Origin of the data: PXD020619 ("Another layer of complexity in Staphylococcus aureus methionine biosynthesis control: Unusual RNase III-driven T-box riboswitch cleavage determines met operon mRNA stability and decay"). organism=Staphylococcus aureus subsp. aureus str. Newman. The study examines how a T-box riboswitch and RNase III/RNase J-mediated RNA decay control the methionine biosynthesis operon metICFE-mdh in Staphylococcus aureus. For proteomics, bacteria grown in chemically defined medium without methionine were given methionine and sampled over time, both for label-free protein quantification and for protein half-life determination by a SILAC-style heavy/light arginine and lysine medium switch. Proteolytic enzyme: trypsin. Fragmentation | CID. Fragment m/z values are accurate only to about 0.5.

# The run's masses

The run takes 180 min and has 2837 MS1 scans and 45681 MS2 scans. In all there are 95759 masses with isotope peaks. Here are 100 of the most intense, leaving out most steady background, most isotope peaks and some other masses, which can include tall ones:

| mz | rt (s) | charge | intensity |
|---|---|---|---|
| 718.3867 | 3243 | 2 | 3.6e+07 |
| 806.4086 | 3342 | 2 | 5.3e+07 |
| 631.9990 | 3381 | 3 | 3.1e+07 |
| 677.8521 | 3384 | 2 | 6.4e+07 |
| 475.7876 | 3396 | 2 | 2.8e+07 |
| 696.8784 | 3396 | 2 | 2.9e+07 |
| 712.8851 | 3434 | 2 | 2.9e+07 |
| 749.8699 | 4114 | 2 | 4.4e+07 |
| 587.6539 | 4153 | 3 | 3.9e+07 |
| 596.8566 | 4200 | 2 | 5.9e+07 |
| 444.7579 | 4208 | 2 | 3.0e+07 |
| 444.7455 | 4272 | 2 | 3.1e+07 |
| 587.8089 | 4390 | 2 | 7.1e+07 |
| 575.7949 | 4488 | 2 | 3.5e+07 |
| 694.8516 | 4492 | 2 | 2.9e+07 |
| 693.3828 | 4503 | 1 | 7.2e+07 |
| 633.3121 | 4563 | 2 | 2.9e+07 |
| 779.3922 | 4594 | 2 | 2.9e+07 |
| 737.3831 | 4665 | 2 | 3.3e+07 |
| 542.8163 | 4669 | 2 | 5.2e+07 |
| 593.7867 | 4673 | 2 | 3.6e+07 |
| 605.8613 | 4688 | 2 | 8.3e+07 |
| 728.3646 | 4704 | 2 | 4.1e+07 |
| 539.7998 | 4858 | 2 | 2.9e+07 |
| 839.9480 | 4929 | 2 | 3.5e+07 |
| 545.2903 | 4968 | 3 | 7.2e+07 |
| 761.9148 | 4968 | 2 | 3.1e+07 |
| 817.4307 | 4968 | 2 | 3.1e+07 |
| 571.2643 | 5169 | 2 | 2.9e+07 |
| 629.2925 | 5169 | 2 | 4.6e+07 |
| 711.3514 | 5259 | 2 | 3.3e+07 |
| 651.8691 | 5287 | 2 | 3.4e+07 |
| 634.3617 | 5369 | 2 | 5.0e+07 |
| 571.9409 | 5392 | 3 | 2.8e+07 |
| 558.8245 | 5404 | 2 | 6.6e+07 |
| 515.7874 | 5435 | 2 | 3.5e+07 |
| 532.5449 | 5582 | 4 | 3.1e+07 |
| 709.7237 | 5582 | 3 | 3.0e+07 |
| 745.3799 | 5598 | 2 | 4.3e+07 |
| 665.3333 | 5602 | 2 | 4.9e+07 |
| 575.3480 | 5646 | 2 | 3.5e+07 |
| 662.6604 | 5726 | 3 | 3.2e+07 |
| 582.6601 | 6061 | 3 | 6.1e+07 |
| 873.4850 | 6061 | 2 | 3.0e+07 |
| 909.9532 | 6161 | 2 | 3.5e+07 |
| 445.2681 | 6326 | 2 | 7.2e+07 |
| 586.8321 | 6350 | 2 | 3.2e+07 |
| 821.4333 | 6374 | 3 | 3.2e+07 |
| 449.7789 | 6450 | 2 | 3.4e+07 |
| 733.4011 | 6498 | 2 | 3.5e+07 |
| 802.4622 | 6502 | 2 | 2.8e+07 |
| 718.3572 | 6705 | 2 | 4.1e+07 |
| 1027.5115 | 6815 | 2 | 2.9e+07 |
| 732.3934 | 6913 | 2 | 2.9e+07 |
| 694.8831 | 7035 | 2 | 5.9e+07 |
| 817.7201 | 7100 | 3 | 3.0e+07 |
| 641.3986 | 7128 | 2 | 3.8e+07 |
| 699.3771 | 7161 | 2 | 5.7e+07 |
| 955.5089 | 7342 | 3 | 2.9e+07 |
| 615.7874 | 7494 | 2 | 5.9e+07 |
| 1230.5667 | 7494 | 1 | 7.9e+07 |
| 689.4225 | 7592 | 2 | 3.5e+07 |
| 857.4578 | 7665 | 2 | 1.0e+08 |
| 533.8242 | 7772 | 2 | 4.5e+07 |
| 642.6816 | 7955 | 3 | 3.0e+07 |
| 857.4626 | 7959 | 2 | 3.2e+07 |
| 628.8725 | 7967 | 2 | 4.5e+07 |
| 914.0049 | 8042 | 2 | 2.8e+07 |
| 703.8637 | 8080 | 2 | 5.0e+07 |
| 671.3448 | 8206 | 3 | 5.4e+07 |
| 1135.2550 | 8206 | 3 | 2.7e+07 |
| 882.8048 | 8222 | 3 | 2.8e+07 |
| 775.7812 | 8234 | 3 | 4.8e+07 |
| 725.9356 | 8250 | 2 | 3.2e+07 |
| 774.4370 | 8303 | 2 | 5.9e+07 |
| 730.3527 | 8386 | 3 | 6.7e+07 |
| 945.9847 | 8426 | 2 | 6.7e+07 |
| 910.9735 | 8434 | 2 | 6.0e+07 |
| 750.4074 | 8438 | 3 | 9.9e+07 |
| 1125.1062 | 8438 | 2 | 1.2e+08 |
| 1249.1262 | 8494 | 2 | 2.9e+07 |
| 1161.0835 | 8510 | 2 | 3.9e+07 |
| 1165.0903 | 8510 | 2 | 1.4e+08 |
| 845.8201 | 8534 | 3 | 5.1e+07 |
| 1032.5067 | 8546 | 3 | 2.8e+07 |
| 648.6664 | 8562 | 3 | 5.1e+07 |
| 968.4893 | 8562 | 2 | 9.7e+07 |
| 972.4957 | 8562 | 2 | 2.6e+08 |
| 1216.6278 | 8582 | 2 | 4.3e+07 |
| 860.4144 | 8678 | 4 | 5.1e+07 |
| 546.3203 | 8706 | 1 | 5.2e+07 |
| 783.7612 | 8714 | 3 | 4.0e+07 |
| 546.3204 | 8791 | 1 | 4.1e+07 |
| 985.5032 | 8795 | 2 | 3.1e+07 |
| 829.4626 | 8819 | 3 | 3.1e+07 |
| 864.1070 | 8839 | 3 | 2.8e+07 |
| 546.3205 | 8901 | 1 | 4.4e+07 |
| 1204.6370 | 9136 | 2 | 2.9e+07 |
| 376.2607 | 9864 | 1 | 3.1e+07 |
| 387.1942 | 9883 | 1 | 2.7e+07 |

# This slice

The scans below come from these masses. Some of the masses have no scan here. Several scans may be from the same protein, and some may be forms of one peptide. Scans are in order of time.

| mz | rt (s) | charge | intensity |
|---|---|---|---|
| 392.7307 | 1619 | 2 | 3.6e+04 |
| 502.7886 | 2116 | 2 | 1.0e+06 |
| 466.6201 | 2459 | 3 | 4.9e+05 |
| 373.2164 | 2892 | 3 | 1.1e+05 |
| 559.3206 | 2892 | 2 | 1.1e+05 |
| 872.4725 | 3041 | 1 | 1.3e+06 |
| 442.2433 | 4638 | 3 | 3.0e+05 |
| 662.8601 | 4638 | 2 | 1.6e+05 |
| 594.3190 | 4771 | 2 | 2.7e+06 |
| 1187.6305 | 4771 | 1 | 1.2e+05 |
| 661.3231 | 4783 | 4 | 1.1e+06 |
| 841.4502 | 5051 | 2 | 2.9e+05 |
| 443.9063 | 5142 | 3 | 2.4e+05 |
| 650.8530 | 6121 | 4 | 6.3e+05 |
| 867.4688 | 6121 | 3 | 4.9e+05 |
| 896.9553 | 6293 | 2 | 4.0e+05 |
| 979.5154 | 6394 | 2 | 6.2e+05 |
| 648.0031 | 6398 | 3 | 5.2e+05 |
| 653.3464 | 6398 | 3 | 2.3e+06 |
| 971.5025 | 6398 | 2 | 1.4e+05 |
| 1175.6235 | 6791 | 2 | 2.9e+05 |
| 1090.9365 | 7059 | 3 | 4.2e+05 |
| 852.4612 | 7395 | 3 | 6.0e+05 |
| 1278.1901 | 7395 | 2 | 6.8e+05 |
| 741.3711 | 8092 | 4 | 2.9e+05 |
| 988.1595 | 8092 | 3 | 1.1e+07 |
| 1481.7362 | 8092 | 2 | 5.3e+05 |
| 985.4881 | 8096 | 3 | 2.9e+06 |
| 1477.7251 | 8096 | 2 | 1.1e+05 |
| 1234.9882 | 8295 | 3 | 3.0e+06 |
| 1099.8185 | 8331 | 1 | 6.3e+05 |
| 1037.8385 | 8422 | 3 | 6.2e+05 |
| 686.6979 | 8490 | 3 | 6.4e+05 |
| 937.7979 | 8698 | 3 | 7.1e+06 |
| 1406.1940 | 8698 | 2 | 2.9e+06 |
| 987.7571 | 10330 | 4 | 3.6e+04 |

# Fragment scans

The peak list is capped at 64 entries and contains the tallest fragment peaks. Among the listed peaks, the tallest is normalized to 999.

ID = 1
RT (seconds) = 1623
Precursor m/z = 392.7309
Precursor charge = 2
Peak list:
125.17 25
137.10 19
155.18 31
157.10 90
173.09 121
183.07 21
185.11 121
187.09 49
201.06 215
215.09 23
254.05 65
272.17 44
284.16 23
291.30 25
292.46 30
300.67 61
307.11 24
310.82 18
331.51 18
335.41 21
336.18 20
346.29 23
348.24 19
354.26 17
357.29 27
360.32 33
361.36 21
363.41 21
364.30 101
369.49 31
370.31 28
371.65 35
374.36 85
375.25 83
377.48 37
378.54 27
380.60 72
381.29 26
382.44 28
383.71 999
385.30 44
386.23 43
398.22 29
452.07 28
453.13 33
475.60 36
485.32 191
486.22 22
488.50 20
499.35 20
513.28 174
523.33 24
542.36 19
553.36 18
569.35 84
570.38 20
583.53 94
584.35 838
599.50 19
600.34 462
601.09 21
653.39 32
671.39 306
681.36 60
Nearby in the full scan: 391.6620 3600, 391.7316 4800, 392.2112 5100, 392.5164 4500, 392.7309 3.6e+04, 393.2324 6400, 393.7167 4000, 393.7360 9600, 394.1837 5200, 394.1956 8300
Candidate: AISQISR(+10), probability 50%; ALSQLSR(+10), probability 50%
Source protein: Serine acetyltransferase (cysE, P67764)
Peak labels (top candidate):
| m/z | ion |
|---|---|
| 157.10 | a2 |
| 185.11 | y1 or b2 |
| 383.71 | precursor-H2O++ |
| 385.30 | y3 |
| 485.32 | a5 |
| 513.28 | y4 or b5 |
| 600.34 | y5 |

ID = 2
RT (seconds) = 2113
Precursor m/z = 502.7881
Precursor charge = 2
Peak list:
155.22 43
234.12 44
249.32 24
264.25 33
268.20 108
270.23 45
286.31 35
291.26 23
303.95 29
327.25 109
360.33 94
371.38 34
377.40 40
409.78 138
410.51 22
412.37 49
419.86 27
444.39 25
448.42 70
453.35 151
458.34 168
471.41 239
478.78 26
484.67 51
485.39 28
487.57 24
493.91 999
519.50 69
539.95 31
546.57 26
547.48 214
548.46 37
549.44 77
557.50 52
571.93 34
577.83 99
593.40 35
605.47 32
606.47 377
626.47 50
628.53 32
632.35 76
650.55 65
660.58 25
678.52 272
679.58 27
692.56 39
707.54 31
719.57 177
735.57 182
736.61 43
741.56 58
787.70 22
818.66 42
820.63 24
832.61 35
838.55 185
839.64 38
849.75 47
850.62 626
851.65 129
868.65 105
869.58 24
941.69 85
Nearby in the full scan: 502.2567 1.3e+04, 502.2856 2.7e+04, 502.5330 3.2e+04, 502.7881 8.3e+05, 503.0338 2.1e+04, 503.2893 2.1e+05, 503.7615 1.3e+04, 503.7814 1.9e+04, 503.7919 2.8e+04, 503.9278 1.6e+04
Candidate: R(+10)PLAVMGDK(+8), probability 99%
Source protein: Uncharacterized protein (NWMN_0775, A0A0H3KF92)
Peak labels:
| m/z | ion |
|---|---|
| 155.22 | y1 |
| 264.25 | b2 |
| 270.23 | y2 |
| 327.25 | y3 |
| 360.33 | b3-NH3 |
| 377.40 | b3 |
| 419.86 | y8++ |
| 448.42 | b4 |
| 458.34 | y4 |
| 493.91 | precursor-H2O++ |
| 519.50 | a5 |
| 547.48 | b5 |
| 548.46 | b5 isotope |
| 628.53 | y6 |
| 650.55 | a6 |
| 660.58 | b6-H2O |
| 678.52 | b6 |
| 679.58 | b6 isotope |
| 707.54 | a7 |
| 735.57 | b7 |
| 736.61 | b7 isotope |
| 741.56 | y7 |
| 820.63 | y8-H2O |
| 832.61 | b8-H2O |
| 838.55 | y8 |
| 839.64 | y8 isotope |
| 850.62 | b8 |
| 851.65 | b8 isotope |

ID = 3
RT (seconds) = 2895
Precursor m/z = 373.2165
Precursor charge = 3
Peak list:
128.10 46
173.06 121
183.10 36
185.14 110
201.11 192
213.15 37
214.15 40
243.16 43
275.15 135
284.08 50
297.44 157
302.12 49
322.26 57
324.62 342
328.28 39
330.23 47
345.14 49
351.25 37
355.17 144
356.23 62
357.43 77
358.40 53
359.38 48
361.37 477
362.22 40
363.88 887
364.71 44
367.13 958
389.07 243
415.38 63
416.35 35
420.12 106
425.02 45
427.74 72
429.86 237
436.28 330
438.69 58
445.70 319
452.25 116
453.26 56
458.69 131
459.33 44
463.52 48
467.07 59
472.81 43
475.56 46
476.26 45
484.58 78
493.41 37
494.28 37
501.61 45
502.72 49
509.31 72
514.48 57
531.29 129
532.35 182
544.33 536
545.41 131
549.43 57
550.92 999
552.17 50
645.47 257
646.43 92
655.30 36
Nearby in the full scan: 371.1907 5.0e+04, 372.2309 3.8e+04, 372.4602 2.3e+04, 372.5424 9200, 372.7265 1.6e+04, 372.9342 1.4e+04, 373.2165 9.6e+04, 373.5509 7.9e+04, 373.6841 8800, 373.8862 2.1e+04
Candidate: QVLEVINHR(+10), probability 99%
Source protein: HTH-type transcriptional regulator TcaR (tcaR, A6QJJ8)
Peak labels:
| m/z | ion |
|---|---|
| 185.14 | y1 |
| 275.15 | y4++ |
| 322.26 | y2 |
| 324.62 | y5++ |
| 367.13 | precursor-H2O+++ |
| 389.07 | y6++ |
| 436.28 | y3 |
| 445.70 | y7++ |
| 452.25 | b4-H2O |
| 549.43 | y4 |

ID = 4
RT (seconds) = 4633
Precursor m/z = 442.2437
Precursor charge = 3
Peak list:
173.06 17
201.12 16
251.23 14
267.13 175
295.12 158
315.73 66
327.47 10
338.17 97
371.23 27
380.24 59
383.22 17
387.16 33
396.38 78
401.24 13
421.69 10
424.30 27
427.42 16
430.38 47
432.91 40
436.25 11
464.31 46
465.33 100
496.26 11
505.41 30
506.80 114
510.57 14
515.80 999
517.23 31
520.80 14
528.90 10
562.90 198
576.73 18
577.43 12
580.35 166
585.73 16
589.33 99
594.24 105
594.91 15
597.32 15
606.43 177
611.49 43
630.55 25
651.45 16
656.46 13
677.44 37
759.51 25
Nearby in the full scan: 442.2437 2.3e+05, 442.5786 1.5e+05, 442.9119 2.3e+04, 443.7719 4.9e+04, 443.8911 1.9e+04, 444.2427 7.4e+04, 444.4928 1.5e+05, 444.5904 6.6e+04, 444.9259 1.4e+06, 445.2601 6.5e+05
Candidate: FFTGIEIHPGAK(+8), probability 99%
Source protein: Serine acetyltransferase (cysE, P67764)
Peak labels:
| m/z | ion |
|---|---|
| 267.13 | a2 |
| 295.12 | b2 |
| 315.73 | y6++ |
| 371.23 | y7-H2O++ |
| 464.31 | b8-H2O++ |
| 465.33 | y9++ |
| 506.80 | y10-H2O++ |
| 515.80 | y10++ |
| 517.23 | y5 |
| 580.35 | y11-H2O++ |
| 589.33 | y11++ |
| 630.55 | y6 |
| 759.51 | y7 |

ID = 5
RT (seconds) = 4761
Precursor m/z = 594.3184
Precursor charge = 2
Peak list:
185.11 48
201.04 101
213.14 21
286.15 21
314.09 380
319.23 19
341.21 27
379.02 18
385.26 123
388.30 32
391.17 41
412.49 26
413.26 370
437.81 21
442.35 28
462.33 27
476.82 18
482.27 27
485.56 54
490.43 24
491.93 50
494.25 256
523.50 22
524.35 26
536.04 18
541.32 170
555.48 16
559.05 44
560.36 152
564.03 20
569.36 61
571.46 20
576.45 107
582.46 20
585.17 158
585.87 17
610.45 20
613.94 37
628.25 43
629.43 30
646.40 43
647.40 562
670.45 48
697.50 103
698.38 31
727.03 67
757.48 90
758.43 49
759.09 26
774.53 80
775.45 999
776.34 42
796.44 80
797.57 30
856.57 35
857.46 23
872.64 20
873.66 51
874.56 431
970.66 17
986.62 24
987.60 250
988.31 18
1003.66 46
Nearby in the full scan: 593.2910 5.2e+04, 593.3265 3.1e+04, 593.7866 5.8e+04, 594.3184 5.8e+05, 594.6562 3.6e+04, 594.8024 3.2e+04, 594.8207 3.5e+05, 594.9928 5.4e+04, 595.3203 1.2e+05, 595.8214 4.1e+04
Candidate: AELVQSFVER(+10), probability 99%
Source protein: Phosphate acetyltransferase (pta, P65862)
Peak labels:
| m/z | ion |
|---|---|
| 185.11 | y1 |
| 201.04 | b2 |
| 286.15 | a3 |
| 314.09 | y2 or b3 |
| 385.26 | a4 |
| 413.26 | y3 or b4 |
| 494.25 | y8++ |
| 524.35 | b5-NH3 |
| 541.32 | b5 |
| 560.36 | y4 |
| 585.17 | precursor-H2O++ |
| 628.25 | b6 |
| 647.40 | y5 |
| 757.48 | b7-H2O or y6-H2O |
| 775.45 | y6 |
| 776.34 | y6 isotope |
| 874.56 | y7 |
| 987.60 | y8 |
| 1003.66 | b9 |

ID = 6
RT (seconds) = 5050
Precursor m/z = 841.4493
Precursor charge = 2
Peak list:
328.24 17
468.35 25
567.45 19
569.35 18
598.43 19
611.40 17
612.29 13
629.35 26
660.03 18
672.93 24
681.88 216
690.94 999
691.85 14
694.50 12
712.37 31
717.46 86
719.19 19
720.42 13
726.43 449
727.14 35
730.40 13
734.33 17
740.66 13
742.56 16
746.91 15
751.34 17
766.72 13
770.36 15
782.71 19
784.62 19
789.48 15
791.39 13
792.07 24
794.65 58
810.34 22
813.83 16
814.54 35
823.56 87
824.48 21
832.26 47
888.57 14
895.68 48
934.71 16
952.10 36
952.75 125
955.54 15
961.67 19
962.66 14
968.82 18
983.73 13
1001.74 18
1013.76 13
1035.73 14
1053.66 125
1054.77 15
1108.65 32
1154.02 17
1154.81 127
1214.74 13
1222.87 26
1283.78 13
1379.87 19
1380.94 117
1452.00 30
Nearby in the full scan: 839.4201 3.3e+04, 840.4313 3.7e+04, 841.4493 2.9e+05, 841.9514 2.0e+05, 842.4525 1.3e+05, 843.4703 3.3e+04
Candidate: VMAPETTGTINVEALK(+8), probability 99%
Source protein: Ribonuclease Z (rnz, A6QH51)
Peak labels:
| m/z | ion |
|---|---|
| 468.35 | y4 |
| 629.35 | b6 |
| 681.88 | y13-H2O++ or y6 |
| 690.94 | y13++ |
| 712.37 | b7-H2O |
| 717.46 | y14-H2O++ |
| 726.43 | y14++ |
| 792.07 | y15++ |
| 794.65 | y7 |
| 895.68 | y8 |
| 952.75 | y9 |
| 1053.66 | y10 |
| 1054.77 | y10 isotope |
| 1154.81 | y11 |
| 1380.94 | y13 |
| 1452.00 | y14 |

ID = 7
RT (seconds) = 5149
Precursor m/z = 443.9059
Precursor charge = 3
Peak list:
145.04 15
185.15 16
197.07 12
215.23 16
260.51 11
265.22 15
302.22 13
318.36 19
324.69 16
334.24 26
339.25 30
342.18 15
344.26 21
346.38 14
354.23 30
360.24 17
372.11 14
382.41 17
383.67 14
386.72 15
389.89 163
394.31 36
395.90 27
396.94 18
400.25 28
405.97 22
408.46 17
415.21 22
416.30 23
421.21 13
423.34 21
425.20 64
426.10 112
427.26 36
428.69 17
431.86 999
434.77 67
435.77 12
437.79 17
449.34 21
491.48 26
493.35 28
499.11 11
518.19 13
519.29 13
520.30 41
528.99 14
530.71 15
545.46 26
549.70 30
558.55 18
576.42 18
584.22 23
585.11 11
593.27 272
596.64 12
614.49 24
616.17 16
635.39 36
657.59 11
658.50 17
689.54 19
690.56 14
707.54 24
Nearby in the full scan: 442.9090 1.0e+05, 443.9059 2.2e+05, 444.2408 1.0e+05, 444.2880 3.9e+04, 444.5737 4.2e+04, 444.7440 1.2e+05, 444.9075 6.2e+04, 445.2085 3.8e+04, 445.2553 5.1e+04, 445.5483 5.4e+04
Candidate: GSSIK(+8)DVDAFFK(+8), probability 99%
Source protein: Uncharacterized protein (NWMN_1123, A0A0H3KFY5)
Peak labels:
| m/z | ion |
|---|---|
| 389.89 | y10-H2O+++ |
| 405.97 | b8++ |
| 449.34 | y3 |
| 493.35 | y8++ |
| 520.30 | y4 |
| 593.27 | y10++ |
| 635.39 | y5 |

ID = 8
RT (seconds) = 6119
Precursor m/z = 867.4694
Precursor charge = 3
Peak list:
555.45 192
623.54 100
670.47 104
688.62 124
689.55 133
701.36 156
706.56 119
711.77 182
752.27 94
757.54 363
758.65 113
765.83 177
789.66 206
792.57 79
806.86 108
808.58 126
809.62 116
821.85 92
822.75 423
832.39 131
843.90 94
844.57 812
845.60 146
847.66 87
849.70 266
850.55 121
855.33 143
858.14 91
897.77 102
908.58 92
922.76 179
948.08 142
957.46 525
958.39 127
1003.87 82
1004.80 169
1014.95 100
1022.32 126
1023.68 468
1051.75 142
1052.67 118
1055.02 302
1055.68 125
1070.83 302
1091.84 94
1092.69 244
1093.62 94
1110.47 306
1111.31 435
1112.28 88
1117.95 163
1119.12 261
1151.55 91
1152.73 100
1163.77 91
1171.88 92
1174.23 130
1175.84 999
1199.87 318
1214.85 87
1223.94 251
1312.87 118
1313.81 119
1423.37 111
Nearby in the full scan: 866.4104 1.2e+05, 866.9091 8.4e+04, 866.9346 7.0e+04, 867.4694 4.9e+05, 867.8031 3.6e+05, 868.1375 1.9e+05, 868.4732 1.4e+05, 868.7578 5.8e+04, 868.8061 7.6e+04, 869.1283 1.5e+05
Candidate: NK(+8)LQTLSDDEK(+8)LELLSSDGMLVK(+8), probability 99%
Source protein: Uncharacterized protein (NWMN_0775, A0A0H3KF92)
Peak labels:
| m/z | ion |
|---|---|
| 555.45 | y5 |
| 670.47 | y6 |
| 689.55 | b6-NH3 |
| 706.56 | b6 |
| 757.54 | y7 |
| 758.65 | y7 isotope |
| 789.66 | y14++ |
| 822.75 | b14++ |
| 844.57 | y8 |
| 845.60 | y8 isotope |
| 908.58 | b8 |
| 922.76 | b16++ |
| 948.08 | y17++ |
| 957.46 | y9 or b17-H2O++ |
| 1004.80 | y18++ |
| 1023.68 | b9 or b18++ |
| 1055.02 | y19++ |
| 1070.83 | y10 |
| 1117.95 | b20++ |
| 1119.12 | y20++ |
| 1152.73 | b10 |
| 1174.23 | b21++ |
| 1175.84 | y21++ |
| 1199.87 | y11 |
| 1214.85 | b22-H2O++ |
| 1223.94 | b22++ |
| 1312.87 | y12 |
| 1313.81 | y12 isotope |

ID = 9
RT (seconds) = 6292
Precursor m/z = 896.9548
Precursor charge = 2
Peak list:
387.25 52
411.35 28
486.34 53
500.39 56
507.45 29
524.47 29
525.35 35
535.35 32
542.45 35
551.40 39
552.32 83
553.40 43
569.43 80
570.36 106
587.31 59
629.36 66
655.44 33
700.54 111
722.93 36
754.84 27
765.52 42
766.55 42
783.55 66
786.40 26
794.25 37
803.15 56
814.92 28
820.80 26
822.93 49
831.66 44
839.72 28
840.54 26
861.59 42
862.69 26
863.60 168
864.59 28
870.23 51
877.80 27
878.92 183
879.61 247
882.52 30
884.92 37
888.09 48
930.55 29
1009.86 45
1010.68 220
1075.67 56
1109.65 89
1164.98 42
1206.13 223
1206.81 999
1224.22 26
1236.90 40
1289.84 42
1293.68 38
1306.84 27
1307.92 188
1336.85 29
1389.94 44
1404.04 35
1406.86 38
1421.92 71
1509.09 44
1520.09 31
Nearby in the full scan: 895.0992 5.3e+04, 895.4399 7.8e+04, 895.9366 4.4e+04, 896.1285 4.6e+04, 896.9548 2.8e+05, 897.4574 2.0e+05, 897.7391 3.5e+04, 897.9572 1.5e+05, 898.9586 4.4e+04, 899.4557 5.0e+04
Candidate: IGNSNTPVFYAEIMTK(+8), probability 99%
Source protein: Uncharacterized protein (NWMN_1123, A0A0H3KFY5)
Peak labels:
| m/z | ion |
|---|---|
| 387.25 | y3 |
| 486.34 | b5 |
| 500.39 | y4 |
| 569.43 | b6-H2O |
| 570.36 | b6-NH3 |
| 587.31 | b6 |
| 629.36 | y5 |
| 700.54 | y6 |
| 765.52 | b8-H2O |
| 766.55 | b8-NH3 |
| 783.55 | b8 |
| 863.60 | y7 |
| 864.59 | y7 isotope |
| 888.09 | precursor-H2O++ |
| 930.55 | b9 |
| 1010.68 | y8 |
| 1075.67 | b10-H2O |
| 1109.65 | y9 |
| 1206.81 | y10 |
| 1289.84 | y11-H2O |
| 1293.68 | b12 |
| 1307.92 | y11 |
| 1389.94 | b13-NH3 |
| 1406.86 | b13 |
| 1421.92 | y12 |

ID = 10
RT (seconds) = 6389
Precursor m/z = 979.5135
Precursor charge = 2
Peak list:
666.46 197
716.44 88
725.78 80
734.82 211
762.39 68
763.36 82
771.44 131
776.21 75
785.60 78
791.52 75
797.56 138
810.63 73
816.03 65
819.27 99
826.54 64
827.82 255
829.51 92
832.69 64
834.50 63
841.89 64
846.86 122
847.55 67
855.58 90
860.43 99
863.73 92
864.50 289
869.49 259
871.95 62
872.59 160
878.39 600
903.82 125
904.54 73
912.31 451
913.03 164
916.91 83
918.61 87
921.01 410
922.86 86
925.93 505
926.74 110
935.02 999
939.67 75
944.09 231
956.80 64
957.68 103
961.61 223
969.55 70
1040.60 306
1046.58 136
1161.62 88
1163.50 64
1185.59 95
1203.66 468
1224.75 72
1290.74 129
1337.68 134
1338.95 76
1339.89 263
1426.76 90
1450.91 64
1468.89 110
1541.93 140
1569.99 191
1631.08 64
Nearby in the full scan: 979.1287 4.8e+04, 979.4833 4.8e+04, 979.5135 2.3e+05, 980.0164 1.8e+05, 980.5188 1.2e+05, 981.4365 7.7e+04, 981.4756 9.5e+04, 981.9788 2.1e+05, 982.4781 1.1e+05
Candidate: ITLGFK(+8)EDQYK(+8)ETWLA, probability 99%
Source protein: Uncharacterized protein (NWMN_0775, A0A0H3KF92)
Peak labels:
| m/z | ion |
|---|---|
| 785.60 | b13++ |
| 797.56 | b7 |
| 816.03 | y13++ |
| 872.59 | y14++ |
| 878.39 | b14++ |
| 918.61 | y7 |
| 935.02 | b15++ |
| 1040.60 | b9 |
| 1046.58 | y8 |
| 1161.62 | y9 |
| 1185.59 | b10-H2O |
| 1203.66 | b10 |
| 1290.74 | y10 |
| 1339.89 | b11 |
| 1426.76 | y11 |
| 1450.91 | b12-H2O |
| 1468.89 | b12 |
| 1569.99 | b13 |

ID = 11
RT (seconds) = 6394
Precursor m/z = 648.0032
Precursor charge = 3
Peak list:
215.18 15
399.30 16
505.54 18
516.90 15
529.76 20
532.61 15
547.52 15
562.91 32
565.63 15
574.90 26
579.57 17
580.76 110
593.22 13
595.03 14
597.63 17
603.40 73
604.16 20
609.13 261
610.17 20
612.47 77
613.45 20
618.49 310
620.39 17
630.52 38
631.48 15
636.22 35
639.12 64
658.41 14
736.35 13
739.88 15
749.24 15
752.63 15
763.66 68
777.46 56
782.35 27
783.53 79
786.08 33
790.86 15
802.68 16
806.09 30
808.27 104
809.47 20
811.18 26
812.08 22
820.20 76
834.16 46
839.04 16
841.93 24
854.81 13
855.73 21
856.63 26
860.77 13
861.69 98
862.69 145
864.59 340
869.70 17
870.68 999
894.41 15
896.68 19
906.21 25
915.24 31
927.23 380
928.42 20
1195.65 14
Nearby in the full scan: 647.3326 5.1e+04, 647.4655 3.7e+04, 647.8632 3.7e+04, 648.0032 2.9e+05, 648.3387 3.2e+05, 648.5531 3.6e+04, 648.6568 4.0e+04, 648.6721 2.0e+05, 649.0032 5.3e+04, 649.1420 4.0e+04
Against scan 10, this peptide measures about 16.02 Da lighter. Moved by the same mass, divided by the ion's charge: scan 10's b13++ to 777.46, b14++ to 870.68, b15++ to 927.23, y13++ to 808.27, y14++ to 864.59.
Candidate: ITLGFKEDQYKETWLA, probability 99%
Source protein: Uncharacterized protein (NWMN_0775, A0A0H3KF92)
Peak labels:
| m/z | ion |
|---|---|
| 580.76 | b14+++ |
| 618.49 | b15+++ |
| 777.46 | b13++ |
| 808.27 | y13++ |
| 861.69 | b14-H2O++ |
| 864.59 | y14++ |
| 870.68 | b14++ |
| 915.24 | y15++ |
| 927.23 | b15++ |

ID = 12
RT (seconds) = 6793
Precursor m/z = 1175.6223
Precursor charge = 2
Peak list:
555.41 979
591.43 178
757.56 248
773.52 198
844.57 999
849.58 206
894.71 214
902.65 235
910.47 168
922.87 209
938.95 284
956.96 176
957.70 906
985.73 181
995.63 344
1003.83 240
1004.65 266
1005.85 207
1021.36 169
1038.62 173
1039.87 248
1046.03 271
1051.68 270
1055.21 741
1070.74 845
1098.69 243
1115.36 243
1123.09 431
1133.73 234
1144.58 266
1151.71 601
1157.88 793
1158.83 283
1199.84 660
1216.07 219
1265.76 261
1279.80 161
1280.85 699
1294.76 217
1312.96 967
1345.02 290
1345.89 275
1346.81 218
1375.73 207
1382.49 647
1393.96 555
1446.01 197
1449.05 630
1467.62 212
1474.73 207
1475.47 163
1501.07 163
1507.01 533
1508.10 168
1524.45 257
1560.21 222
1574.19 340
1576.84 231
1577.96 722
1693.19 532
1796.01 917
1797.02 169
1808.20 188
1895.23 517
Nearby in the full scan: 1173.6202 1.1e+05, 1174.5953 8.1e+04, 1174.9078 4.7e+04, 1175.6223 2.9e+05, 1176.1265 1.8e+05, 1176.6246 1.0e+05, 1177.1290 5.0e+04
Relative to scan 8, the neutral mass is about 250.16 Da lighter. Recurring here: scan 8's y5, y7, y8, y10, y11, y12, y18++ and y19++. Shifted by that mass: scan 8's b10 to 902.65 (b8 here).
Candidate: LQTLSDDEK(+8)LELLSSDGMLVK(+8), probability 99%
Source protein: Uncharacterized protein (NWMN_0775, A0A0H3KF92)
Peak labels:
| m/z | ion |
|---|---|
| 555.41 | y5 |
| 757.56 | y7 |
| 773.52 | b7 |
| 844.57 | y8 |
| 902.65 | b8 |
| 957.70 | y9 |
| 1004.65 | y18++ |
| 1038.62 | b9 |
| 1055.21 | y19++ |
| 1070.74 | y10 |
| 1133.73 | b10-H2O |
| 1151.71 | b10 |
| 1199.84 | y11 |
| 1280.85 | b11 |
| 1312.96 | y12 |
| 1393.96 | b12 |
| 1449.05 | y13 |
| 1507.01 | b13 |
| 1508.10 | b13 isotope |
| 1577.96 | y14 |
| 1693.19 | y15 |
| 1796.01 | b16 |
| 1797.02 | b16 isotope |
| 1808.20 | y16 |
| 1895.23 | y17 |

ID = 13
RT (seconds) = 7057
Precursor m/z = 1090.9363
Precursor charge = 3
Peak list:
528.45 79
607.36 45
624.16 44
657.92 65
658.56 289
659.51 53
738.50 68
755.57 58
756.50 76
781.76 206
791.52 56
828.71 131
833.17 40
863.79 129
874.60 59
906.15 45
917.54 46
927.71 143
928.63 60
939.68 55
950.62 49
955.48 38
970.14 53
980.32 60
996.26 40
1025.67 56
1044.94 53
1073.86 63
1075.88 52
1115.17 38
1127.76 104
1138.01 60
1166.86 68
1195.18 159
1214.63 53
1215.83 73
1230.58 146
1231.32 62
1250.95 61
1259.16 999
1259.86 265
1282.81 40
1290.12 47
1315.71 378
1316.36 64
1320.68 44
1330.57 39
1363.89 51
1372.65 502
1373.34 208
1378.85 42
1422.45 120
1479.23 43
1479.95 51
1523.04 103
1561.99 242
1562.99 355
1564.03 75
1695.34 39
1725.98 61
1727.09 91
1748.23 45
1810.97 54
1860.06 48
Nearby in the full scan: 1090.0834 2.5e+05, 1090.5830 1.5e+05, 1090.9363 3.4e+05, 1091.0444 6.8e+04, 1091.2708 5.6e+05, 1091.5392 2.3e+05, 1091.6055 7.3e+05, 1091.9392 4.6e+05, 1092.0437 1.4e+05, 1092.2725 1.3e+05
Candidate: INSNVNIGANSVVLQSVPSYSTVVGIPGHIVK(+8), probability 90%
Source protein: Serine acetyltransferase (cysE, P67764)
Peak labels:
| m/z | ion |
|---|---|
| 528.45 | b5 |
| 658.56 | y6 |
| 659.51 | y6 isotope |
| 738.50 | b7-NH3 |
| 755.57 | b7 |
| 781.76 | y15++ |
| 828.71 | y8 |
| 874.60 | y17++ |
| 927.71 | y9 |
| 928.63 | y9 isotope |
| 1044.94 | y20++ |
| 1127.76 | y11 |
| 1138.01 | y22++ |
| 1230.58 | y24++ |
| 1250.95 | b25++ |
| 1259.16 | y25++ |
| 1282.81 | b13 |
| 1315.71 | y26++ |
| 1372.65 | y27++ |
| 1378.85 | b14-NH3 |
| 1479.23 | y29++ |
| 1561.99 | y15 |
| 1748.23 | y17 |

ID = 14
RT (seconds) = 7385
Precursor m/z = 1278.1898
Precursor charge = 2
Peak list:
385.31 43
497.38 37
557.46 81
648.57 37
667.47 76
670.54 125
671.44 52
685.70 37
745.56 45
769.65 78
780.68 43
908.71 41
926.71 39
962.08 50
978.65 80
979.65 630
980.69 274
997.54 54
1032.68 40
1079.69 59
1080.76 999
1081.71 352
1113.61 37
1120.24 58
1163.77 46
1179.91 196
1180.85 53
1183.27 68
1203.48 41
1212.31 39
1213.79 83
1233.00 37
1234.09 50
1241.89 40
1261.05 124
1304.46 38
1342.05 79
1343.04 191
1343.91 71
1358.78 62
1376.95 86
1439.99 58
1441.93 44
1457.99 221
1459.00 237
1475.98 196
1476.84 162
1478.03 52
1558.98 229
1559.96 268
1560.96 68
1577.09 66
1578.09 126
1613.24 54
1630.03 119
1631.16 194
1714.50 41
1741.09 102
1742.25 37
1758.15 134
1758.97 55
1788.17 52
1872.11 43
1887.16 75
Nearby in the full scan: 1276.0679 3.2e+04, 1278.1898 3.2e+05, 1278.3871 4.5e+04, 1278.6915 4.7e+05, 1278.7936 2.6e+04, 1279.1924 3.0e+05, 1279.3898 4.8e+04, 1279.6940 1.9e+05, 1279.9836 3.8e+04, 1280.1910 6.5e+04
Candidate: VLTAATQLQATDYVTPIVLGDETK(+8), probability 99%
Source protein: Phosphate acetyltransferase (pta, P65862)
Peak labels:
| m/z | ion |
|---|---|
| 557.46 | y5 or b6 |
| 667.47 | b7-H2O |
| 670.54 | y6 |
| 671.44 | y6 isotope |
| 685.70 | b7 |
| 769.65 | y7 |
| 780.68 | b8-H2O |
| 908.71 | b9-H2O |
| 926.71 | b9 |
| 979.65 | y9 |
| 1080.76 | y10 |
| 1081.71 | y10 isotope |
| 1179.91 | y11 |
| 1180.85 | y11 isotope |
| 1213.79 | b12 |
| 1343.04 | y12 |
| 1343.91 | y12 isotope |
| 1358.78 | b13-H2O |
| 1376.95 | b13 |
| 1439.99 | y13-H2O |
| 1457.99 | y13 |
| 1459.00 | b14-NH3 |
| 1475.98 | b14 |
| 1476.84 | b14 isotope |
| 1558.98 | y14 |
| 1559.96 | b15-NH3 |
| 1560.96 | b15-NH3 isotope |
| 1577.09 | b15 |
| 1630.03 | y15 |
| 1741.09 | y16-NH3 |
| 1742.25 | y16-NH3 isotope |
| 1758.15 | y16 |
| 1758.97 | y16 isotope |

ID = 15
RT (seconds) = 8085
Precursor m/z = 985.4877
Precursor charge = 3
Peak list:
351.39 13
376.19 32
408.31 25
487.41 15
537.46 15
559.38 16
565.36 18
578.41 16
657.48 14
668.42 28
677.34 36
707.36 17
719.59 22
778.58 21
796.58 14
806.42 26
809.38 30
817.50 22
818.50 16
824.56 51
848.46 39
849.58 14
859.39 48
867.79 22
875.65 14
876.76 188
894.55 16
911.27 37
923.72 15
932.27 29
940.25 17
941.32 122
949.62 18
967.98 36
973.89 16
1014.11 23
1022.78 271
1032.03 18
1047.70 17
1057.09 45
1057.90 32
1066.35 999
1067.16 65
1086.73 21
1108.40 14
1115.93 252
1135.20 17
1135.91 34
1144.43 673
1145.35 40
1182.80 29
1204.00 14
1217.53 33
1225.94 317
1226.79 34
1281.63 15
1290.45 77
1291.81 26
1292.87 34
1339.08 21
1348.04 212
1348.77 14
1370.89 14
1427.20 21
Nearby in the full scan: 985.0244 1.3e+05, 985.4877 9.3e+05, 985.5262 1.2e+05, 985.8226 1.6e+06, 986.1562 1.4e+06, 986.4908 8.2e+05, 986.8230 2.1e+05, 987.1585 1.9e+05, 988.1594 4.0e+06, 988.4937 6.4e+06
Candidate: FLDEYGVSYEPIDIVQHTPTINEFK, probability 99%
Source protein: Uncharacterized protein (NWMN_0775, A0A0H3KF92)
Peak labels:
| m/z | ion |
|---|---|
| 376.19 | b3 |
| 668.42 | b5 |
| 806.42 | b7-H2O |
| 824.56 | b7 |
| 848.46 | y7 |
| 849.58 | y7 isotope |
| 876.76 | y15++ |
| 911.27 | b8 |
| 941.32 | y16++ |
| 1022.78 | y17++ |
| 1057.09 | y18-H2O++ |
| 1066.35 | y18++ |
| 1086.73 | y9 |
| 1115.93 | y19++ |
| 1144.43 | y20++ |
| 1225.94 | y21++ |
| 1290.45 | y22++ |
| 1348.04 | y23++ |

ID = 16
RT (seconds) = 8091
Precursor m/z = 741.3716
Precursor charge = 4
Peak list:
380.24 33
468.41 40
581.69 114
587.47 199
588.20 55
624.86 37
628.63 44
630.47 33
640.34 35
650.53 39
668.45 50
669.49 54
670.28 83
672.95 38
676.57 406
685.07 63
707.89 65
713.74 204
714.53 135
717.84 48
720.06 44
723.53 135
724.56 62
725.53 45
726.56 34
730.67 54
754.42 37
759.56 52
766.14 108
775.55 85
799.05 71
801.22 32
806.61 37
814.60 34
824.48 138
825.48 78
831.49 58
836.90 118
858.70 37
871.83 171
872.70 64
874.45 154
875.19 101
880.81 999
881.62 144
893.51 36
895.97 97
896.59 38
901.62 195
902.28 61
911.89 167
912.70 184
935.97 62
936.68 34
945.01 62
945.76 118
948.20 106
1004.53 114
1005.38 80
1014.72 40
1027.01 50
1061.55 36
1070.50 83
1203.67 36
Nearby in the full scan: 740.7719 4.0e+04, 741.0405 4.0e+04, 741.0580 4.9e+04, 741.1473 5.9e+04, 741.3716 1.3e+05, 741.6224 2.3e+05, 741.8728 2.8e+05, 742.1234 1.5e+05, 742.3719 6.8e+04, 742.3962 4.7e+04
Against scan 15, this peptide measures about 8.02 Da heavier. Shared peaks include scan 15's b5 and b7. Moved by the same mass, divided by the ion's charge: that scan's y15++ to 880.81, y16++ to 945.01, y18++ to 1070.50.
Candidate: FLDEYGVSYEPIDIVQHTPTINEFK(+8), probability 90%
Source protein: Uncharacterized protein (NWMN_0775, A0A0H3KF92)
Peak labels:
| m/z | ion |
|---|---|
| 587.47 | y15+++ |
| 668.45 | b5 |
| 713.74 | y18+++ |
| 717.84 | y12++ |
| 759.56 | y6 |
| 775.55 | y13++ |
| 824.48 | b7 |
| 825.48 | b7 isotope |
| 880.81 | y15++ |
| 901.62 | y23+++ |
| 945.01 | y16++ |
| 1070.50 | y18++ |
| 1203.67 | b10 |

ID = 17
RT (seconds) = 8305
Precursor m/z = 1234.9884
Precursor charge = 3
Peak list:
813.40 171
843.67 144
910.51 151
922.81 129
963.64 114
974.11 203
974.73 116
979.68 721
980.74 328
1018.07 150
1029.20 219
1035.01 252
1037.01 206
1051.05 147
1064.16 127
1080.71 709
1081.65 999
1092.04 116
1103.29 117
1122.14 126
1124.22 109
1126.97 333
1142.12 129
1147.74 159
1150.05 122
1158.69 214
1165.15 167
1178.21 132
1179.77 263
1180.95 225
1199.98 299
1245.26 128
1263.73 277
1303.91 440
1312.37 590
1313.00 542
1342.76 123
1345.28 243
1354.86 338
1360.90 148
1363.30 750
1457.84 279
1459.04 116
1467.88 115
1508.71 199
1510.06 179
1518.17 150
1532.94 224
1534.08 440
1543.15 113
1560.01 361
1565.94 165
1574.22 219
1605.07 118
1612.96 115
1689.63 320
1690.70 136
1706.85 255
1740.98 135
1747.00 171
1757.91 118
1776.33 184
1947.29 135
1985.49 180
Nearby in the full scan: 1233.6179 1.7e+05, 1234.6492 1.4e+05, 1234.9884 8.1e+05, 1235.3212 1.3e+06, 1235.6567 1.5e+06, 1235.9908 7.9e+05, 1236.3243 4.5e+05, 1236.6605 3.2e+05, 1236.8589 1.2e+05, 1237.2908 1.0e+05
Against scan 14, this peptide measures about 1147.58 Da heavier. Recurring here: scan 14's y9, y10, y11, y12, y13 and y16.
Candidate: IVLPEGEDER(+10)VLTAATQLQATDYVTPIVLGDETK(+8), probability 90%
Source protein: Phosphate acetyltransferase (pta, P65862)
Peak labels:
| m/z | ion |
|---|---|
| 979.68 | y9 |
| 980.74 | y9 isotope |
| 1064.16 | b20-H2O++ |
| 1080.71 | y10 |
| 1126.97 | y31+++ |
| 1179.77 | y11 |
| 1180.95 | y11 isotope |
| 1312.37 | b24++ |
| 1342.76 | y12 |
| 1360.90 | b12 |
| 1457.84 | y13 |
| 1459.04 | y13 isotope |
| 1467.88 | b27++ |
| 1532.94 | b14 |
| 1574.22 | b29++ |
| 1689.63 | y31++ |
| 1740.98 | y16-NH3 |
| 1757.91 | y16 |

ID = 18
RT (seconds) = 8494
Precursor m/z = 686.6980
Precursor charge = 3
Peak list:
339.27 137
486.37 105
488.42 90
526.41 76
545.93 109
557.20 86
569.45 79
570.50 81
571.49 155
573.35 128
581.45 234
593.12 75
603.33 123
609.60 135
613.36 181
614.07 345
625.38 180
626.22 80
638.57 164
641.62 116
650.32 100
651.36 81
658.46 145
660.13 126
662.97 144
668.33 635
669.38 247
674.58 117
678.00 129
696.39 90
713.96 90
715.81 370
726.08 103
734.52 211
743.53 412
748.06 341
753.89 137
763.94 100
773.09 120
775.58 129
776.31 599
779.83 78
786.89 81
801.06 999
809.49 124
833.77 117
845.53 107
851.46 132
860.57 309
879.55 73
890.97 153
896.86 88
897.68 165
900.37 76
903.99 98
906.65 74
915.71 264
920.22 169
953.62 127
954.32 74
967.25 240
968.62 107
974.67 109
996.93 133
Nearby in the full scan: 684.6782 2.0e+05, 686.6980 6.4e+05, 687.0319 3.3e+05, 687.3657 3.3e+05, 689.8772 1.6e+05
Candidate: DTK(+8)DEVLPALAYFTFSPK(+8), probability 99%
Source protein: Uncharacterized protein (NWMN_1123, A0A0H3KFY5)
Peak labels:
| m/z | ion |
|---|---|
| 339.27 | y3 |
| 486.37 | y4 |
| 545.93 | b10++ |
| 581.45 | b11++ |
| 625.38 | y11++ |
| 662.97 | b12++ |
| 696.39 | b6 |
| 734.52 | y6 |
| 809.49 | b7 |
| 860.57 | b15++ |
| 879.55 | y7-H2O |
| 897.68 | y7 |
| 903.99 | b16++ |
| 906.65 | b8 |
| 968.62 | y8 |

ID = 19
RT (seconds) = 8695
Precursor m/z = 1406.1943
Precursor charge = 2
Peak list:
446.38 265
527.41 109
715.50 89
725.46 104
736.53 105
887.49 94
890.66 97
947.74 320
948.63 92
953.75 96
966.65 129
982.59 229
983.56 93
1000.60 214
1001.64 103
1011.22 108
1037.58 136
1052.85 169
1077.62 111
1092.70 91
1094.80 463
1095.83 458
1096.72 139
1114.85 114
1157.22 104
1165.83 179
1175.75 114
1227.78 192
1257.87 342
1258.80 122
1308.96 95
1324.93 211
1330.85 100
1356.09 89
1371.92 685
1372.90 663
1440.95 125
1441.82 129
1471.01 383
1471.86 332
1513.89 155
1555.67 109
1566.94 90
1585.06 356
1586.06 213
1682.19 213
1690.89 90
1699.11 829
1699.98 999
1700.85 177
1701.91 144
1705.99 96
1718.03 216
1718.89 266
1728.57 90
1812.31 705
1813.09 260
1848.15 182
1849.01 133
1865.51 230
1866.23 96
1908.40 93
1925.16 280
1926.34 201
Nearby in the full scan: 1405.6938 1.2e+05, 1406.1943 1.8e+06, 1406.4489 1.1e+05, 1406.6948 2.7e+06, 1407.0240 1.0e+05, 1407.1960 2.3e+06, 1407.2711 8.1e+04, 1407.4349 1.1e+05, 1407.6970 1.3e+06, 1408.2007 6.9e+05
Candidate: ATEEQAQELLNNVNYFGTMLVYAGK(+8), probability 90%
Source protein: Phosphate acetyltransferase (pta, P65862)
Peak labels:
| m/z | ion |
|---|---|
| 446.38 | y4 |
| 527.41 | y5-H2O |
| 887.49 | b8 |
| 890.66 | y8 |
| 947.74 | y9 |
| 948.63 | y9 isotope |
| 982.59 | b9-H2O |
| 1000.60 | b9 |
| 1001.64 | b9 isotope |
| 1094.80 | y10 |
| 1227.78 | b11 |
| 1257.87 | y11 |
| 1258.80 | y11 isotope |
| 1324.93 | b12-NH3 |
| 1371.92 | y12 |
| 1372.90 | y12 isotope |
| 1440.95 | b13 |
| 1441.82 | b13 isotope |
| 1471.01 | y13 |
| 1471.86 | y13 isotope |
| 1566.94 | y14-H2O |
| 1585.06 | y14 |
| 1586.06 | y14 isotope |
| 1699.11 | y15 |
| 1699.98 | b15-H2O |
| 1700.85 | b15-H2O isotope |
| 1718.03 | b15 |
| 1718.89 | b15 isotope |
| 1812.31 | y16 |
| 1848.15 | b16-NH3 |
| 1849.01 | b16-NH3 isotope |
| 1925.16 | y17 |
| 1926.34 | y17 isotope |

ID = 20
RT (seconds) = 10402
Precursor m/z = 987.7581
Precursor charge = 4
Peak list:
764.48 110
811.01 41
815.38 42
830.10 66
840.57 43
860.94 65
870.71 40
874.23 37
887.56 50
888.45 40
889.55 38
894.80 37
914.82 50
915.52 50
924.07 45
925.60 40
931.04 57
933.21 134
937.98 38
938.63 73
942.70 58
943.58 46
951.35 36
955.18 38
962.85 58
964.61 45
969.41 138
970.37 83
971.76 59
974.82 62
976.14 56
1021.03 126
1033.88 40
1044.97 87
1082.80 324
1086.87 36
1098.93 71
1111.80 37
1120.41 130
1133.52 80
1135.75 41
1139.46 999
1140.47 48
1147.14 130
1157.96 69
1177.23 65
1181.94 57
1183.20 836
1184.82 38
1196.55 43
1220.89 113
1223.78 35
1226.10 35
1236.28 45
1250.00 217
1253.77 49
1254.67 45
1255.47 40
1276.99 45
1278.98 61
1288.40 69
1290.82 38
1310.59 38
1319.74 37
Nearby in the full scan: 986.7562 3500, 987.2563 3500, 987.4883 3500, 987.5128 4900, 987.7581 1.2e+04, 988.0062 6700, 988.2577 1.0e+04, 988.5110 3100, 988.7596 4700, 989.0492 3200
Candidate: unassigned

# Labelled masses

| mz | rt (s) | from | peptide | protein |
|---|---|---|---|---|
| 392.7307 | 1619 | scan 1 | AISQISR(+10) (I or L uncertain) | cysE |
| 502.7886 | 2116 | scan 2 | R(+10)PLAVMGDK(+8) | Uncharacterized protein (A0A0H3KF92) |
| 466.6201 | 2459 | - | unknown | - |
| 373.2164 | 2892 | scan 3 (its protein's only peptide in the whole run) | QVLEVINHR(+10) | tcaR (rests on one peptide) |
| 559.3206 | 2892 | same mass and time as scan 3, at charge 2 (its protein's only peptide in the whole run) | QVLEVINHR(+10) | tcaR (rests on one peptide) |
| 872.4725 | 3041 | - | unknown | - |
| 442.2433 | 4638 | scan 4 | FFTGIEIHPGAK(+8) | cysE |
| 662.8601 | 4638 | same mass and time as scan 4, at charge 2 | FFTGIEIHPGAK(+8) | cysE |
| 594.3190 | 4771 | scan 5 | AELVQSFVER(+10) | pta |
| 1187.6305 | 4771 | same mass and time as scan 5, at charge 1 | AELVQSFVER(+10) | pta |
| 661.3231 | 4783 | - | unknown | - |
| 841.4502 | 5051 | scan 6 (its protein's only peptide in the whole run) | VMAPETTGTINVEALK(+8) | rnz (rests on one peptide) |
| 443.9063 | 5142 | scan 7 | GSSIK(+8)DVDAFFK(+8) | Uncharacterized protein (A0A0H3KFY5) |
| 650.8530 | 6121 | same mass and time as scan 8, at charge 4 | NK(+8)LQTLSDDEK(+8)LELLSSDGMLVK(+8) | Uncharacterized protein (A0A0H3KF92) |
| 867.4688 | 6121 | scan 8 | NK(+8)LQTLSDDEK(+8)LELLSSDGMLVK(+8) | Uncharacterized protein (A0A0H3KF92) |
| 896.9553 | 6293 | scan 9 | IGNSNTPVFYAEIMTK(+8) | Uncharacterized protein (A0A0H3KFY5) |
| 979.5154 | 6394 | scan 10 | ITLGFK(+8)EDQYK(+8)ETWLA | Uncharacterized protein (A0A0H3KF92) |
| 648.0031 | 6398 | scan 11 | ITLGFKEDQYKETWLA | Uncharacterized protein (A0A0H3KF92) |
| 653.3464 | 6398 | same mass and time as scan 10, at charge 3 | ITLGFK(+8)EDQYK(+8)ETWLA | Uncharacterized protein (A0A0H3KF92) |
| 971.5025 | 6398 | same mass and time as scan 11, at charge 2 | ITLGFKEDQYKETWLA | Uncharacterized protein (A0A0H3KF92) |
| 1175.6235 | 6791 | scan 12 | LQTLSDDEK(+8)LELLSSDGMLVK(+8) | Uncharacterized protein (A0A0H3KF92) |
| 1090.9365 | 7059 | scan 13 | INSNVNIGANSVVLQSVPSYSTVVGIPGHIVK(+8) | cysE |
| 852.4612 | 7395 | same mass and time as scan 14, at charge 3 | VLTAATQLQATDYVTPIVLGDETK(+8) | pta |
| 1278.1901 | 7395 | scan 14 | VLTAATQLQATDYVTPIVLGDETK(+8) | pta |
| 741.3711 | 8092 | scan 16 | FLDEYGVSYEPIDIVQHTPTINEFK(+8) | Uncharacterized protein (A0A0H3KF92) |
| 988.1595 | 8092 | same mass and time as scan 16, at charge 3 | FLDEYGVSYEPIDIVQHTPTINEFK(+8) | Uncharacterized protein (A0A0H3KF92) |
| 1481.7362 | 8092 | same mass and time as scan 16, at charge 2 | FLDEYGVSYEPIDIVQHTPTINEFK(+8) | Uncharacterized protein (A0A0H3KF92) |
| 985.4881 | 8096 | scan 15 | FLDEYGVSYEPIDIVQHTPTINEFK | Uncharacterized protein (A0A0H3KF92) |
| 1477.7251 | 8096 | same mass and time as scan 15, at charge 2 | FLDEYGVSYEPIDIVQHTPTINEFK | Uncharacterized protein (A0A0H3KF92) |
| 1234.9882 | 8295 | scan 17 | IVLPEGEDER(+10)VLTAATQLQATDYVTPIVLGDETK(+8) | pta |
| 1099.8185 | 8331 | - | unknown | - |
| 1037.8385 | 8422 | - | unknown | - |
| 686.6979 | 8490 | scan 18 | DTK(+8)DEVLPALAYFTFSPK(+8) | Uncharacterized protein (A0A0H3KFY5) |
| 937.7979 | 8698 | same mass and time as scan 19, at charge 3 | ATEEQAQELLNNVNYFGTMLVYAGK(+8) | pta |
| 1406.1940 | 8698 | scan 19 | ATEEQAQELLNNVNYFGTMLVYAGK(+8) | pta |
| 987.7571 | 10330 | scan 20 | unknown | - |

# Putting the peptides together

- Scans 1, 4 and 13: 3 peptides of Serine acetyltransferase (cysE, P67764). These scans cover residues 55-73 and 138-169 of its 213 residues.
- Scans 2, 8, 10, 11, 12, 15 and 16: 5 peptides of Uncharacterized protein (NWMN_0775, A0A0H3KF92). These scans cover residues 19-43 and 71-118 of its 118 residues.
- Scans 5, 14, 17 and 19: 4 peptides of Phosphate acetyltransferase (pta, P65862). These scans cover residues 19-52, 79-88 and 93-117 of its 328 residues.
- Scans 7, 9 and 18: 3 peptides of Uncharacterized protein (NWMN_1123, A0A0H3KFY5). These scans cover residues 115-126, 157-172 and 245-262 of its 317 residues.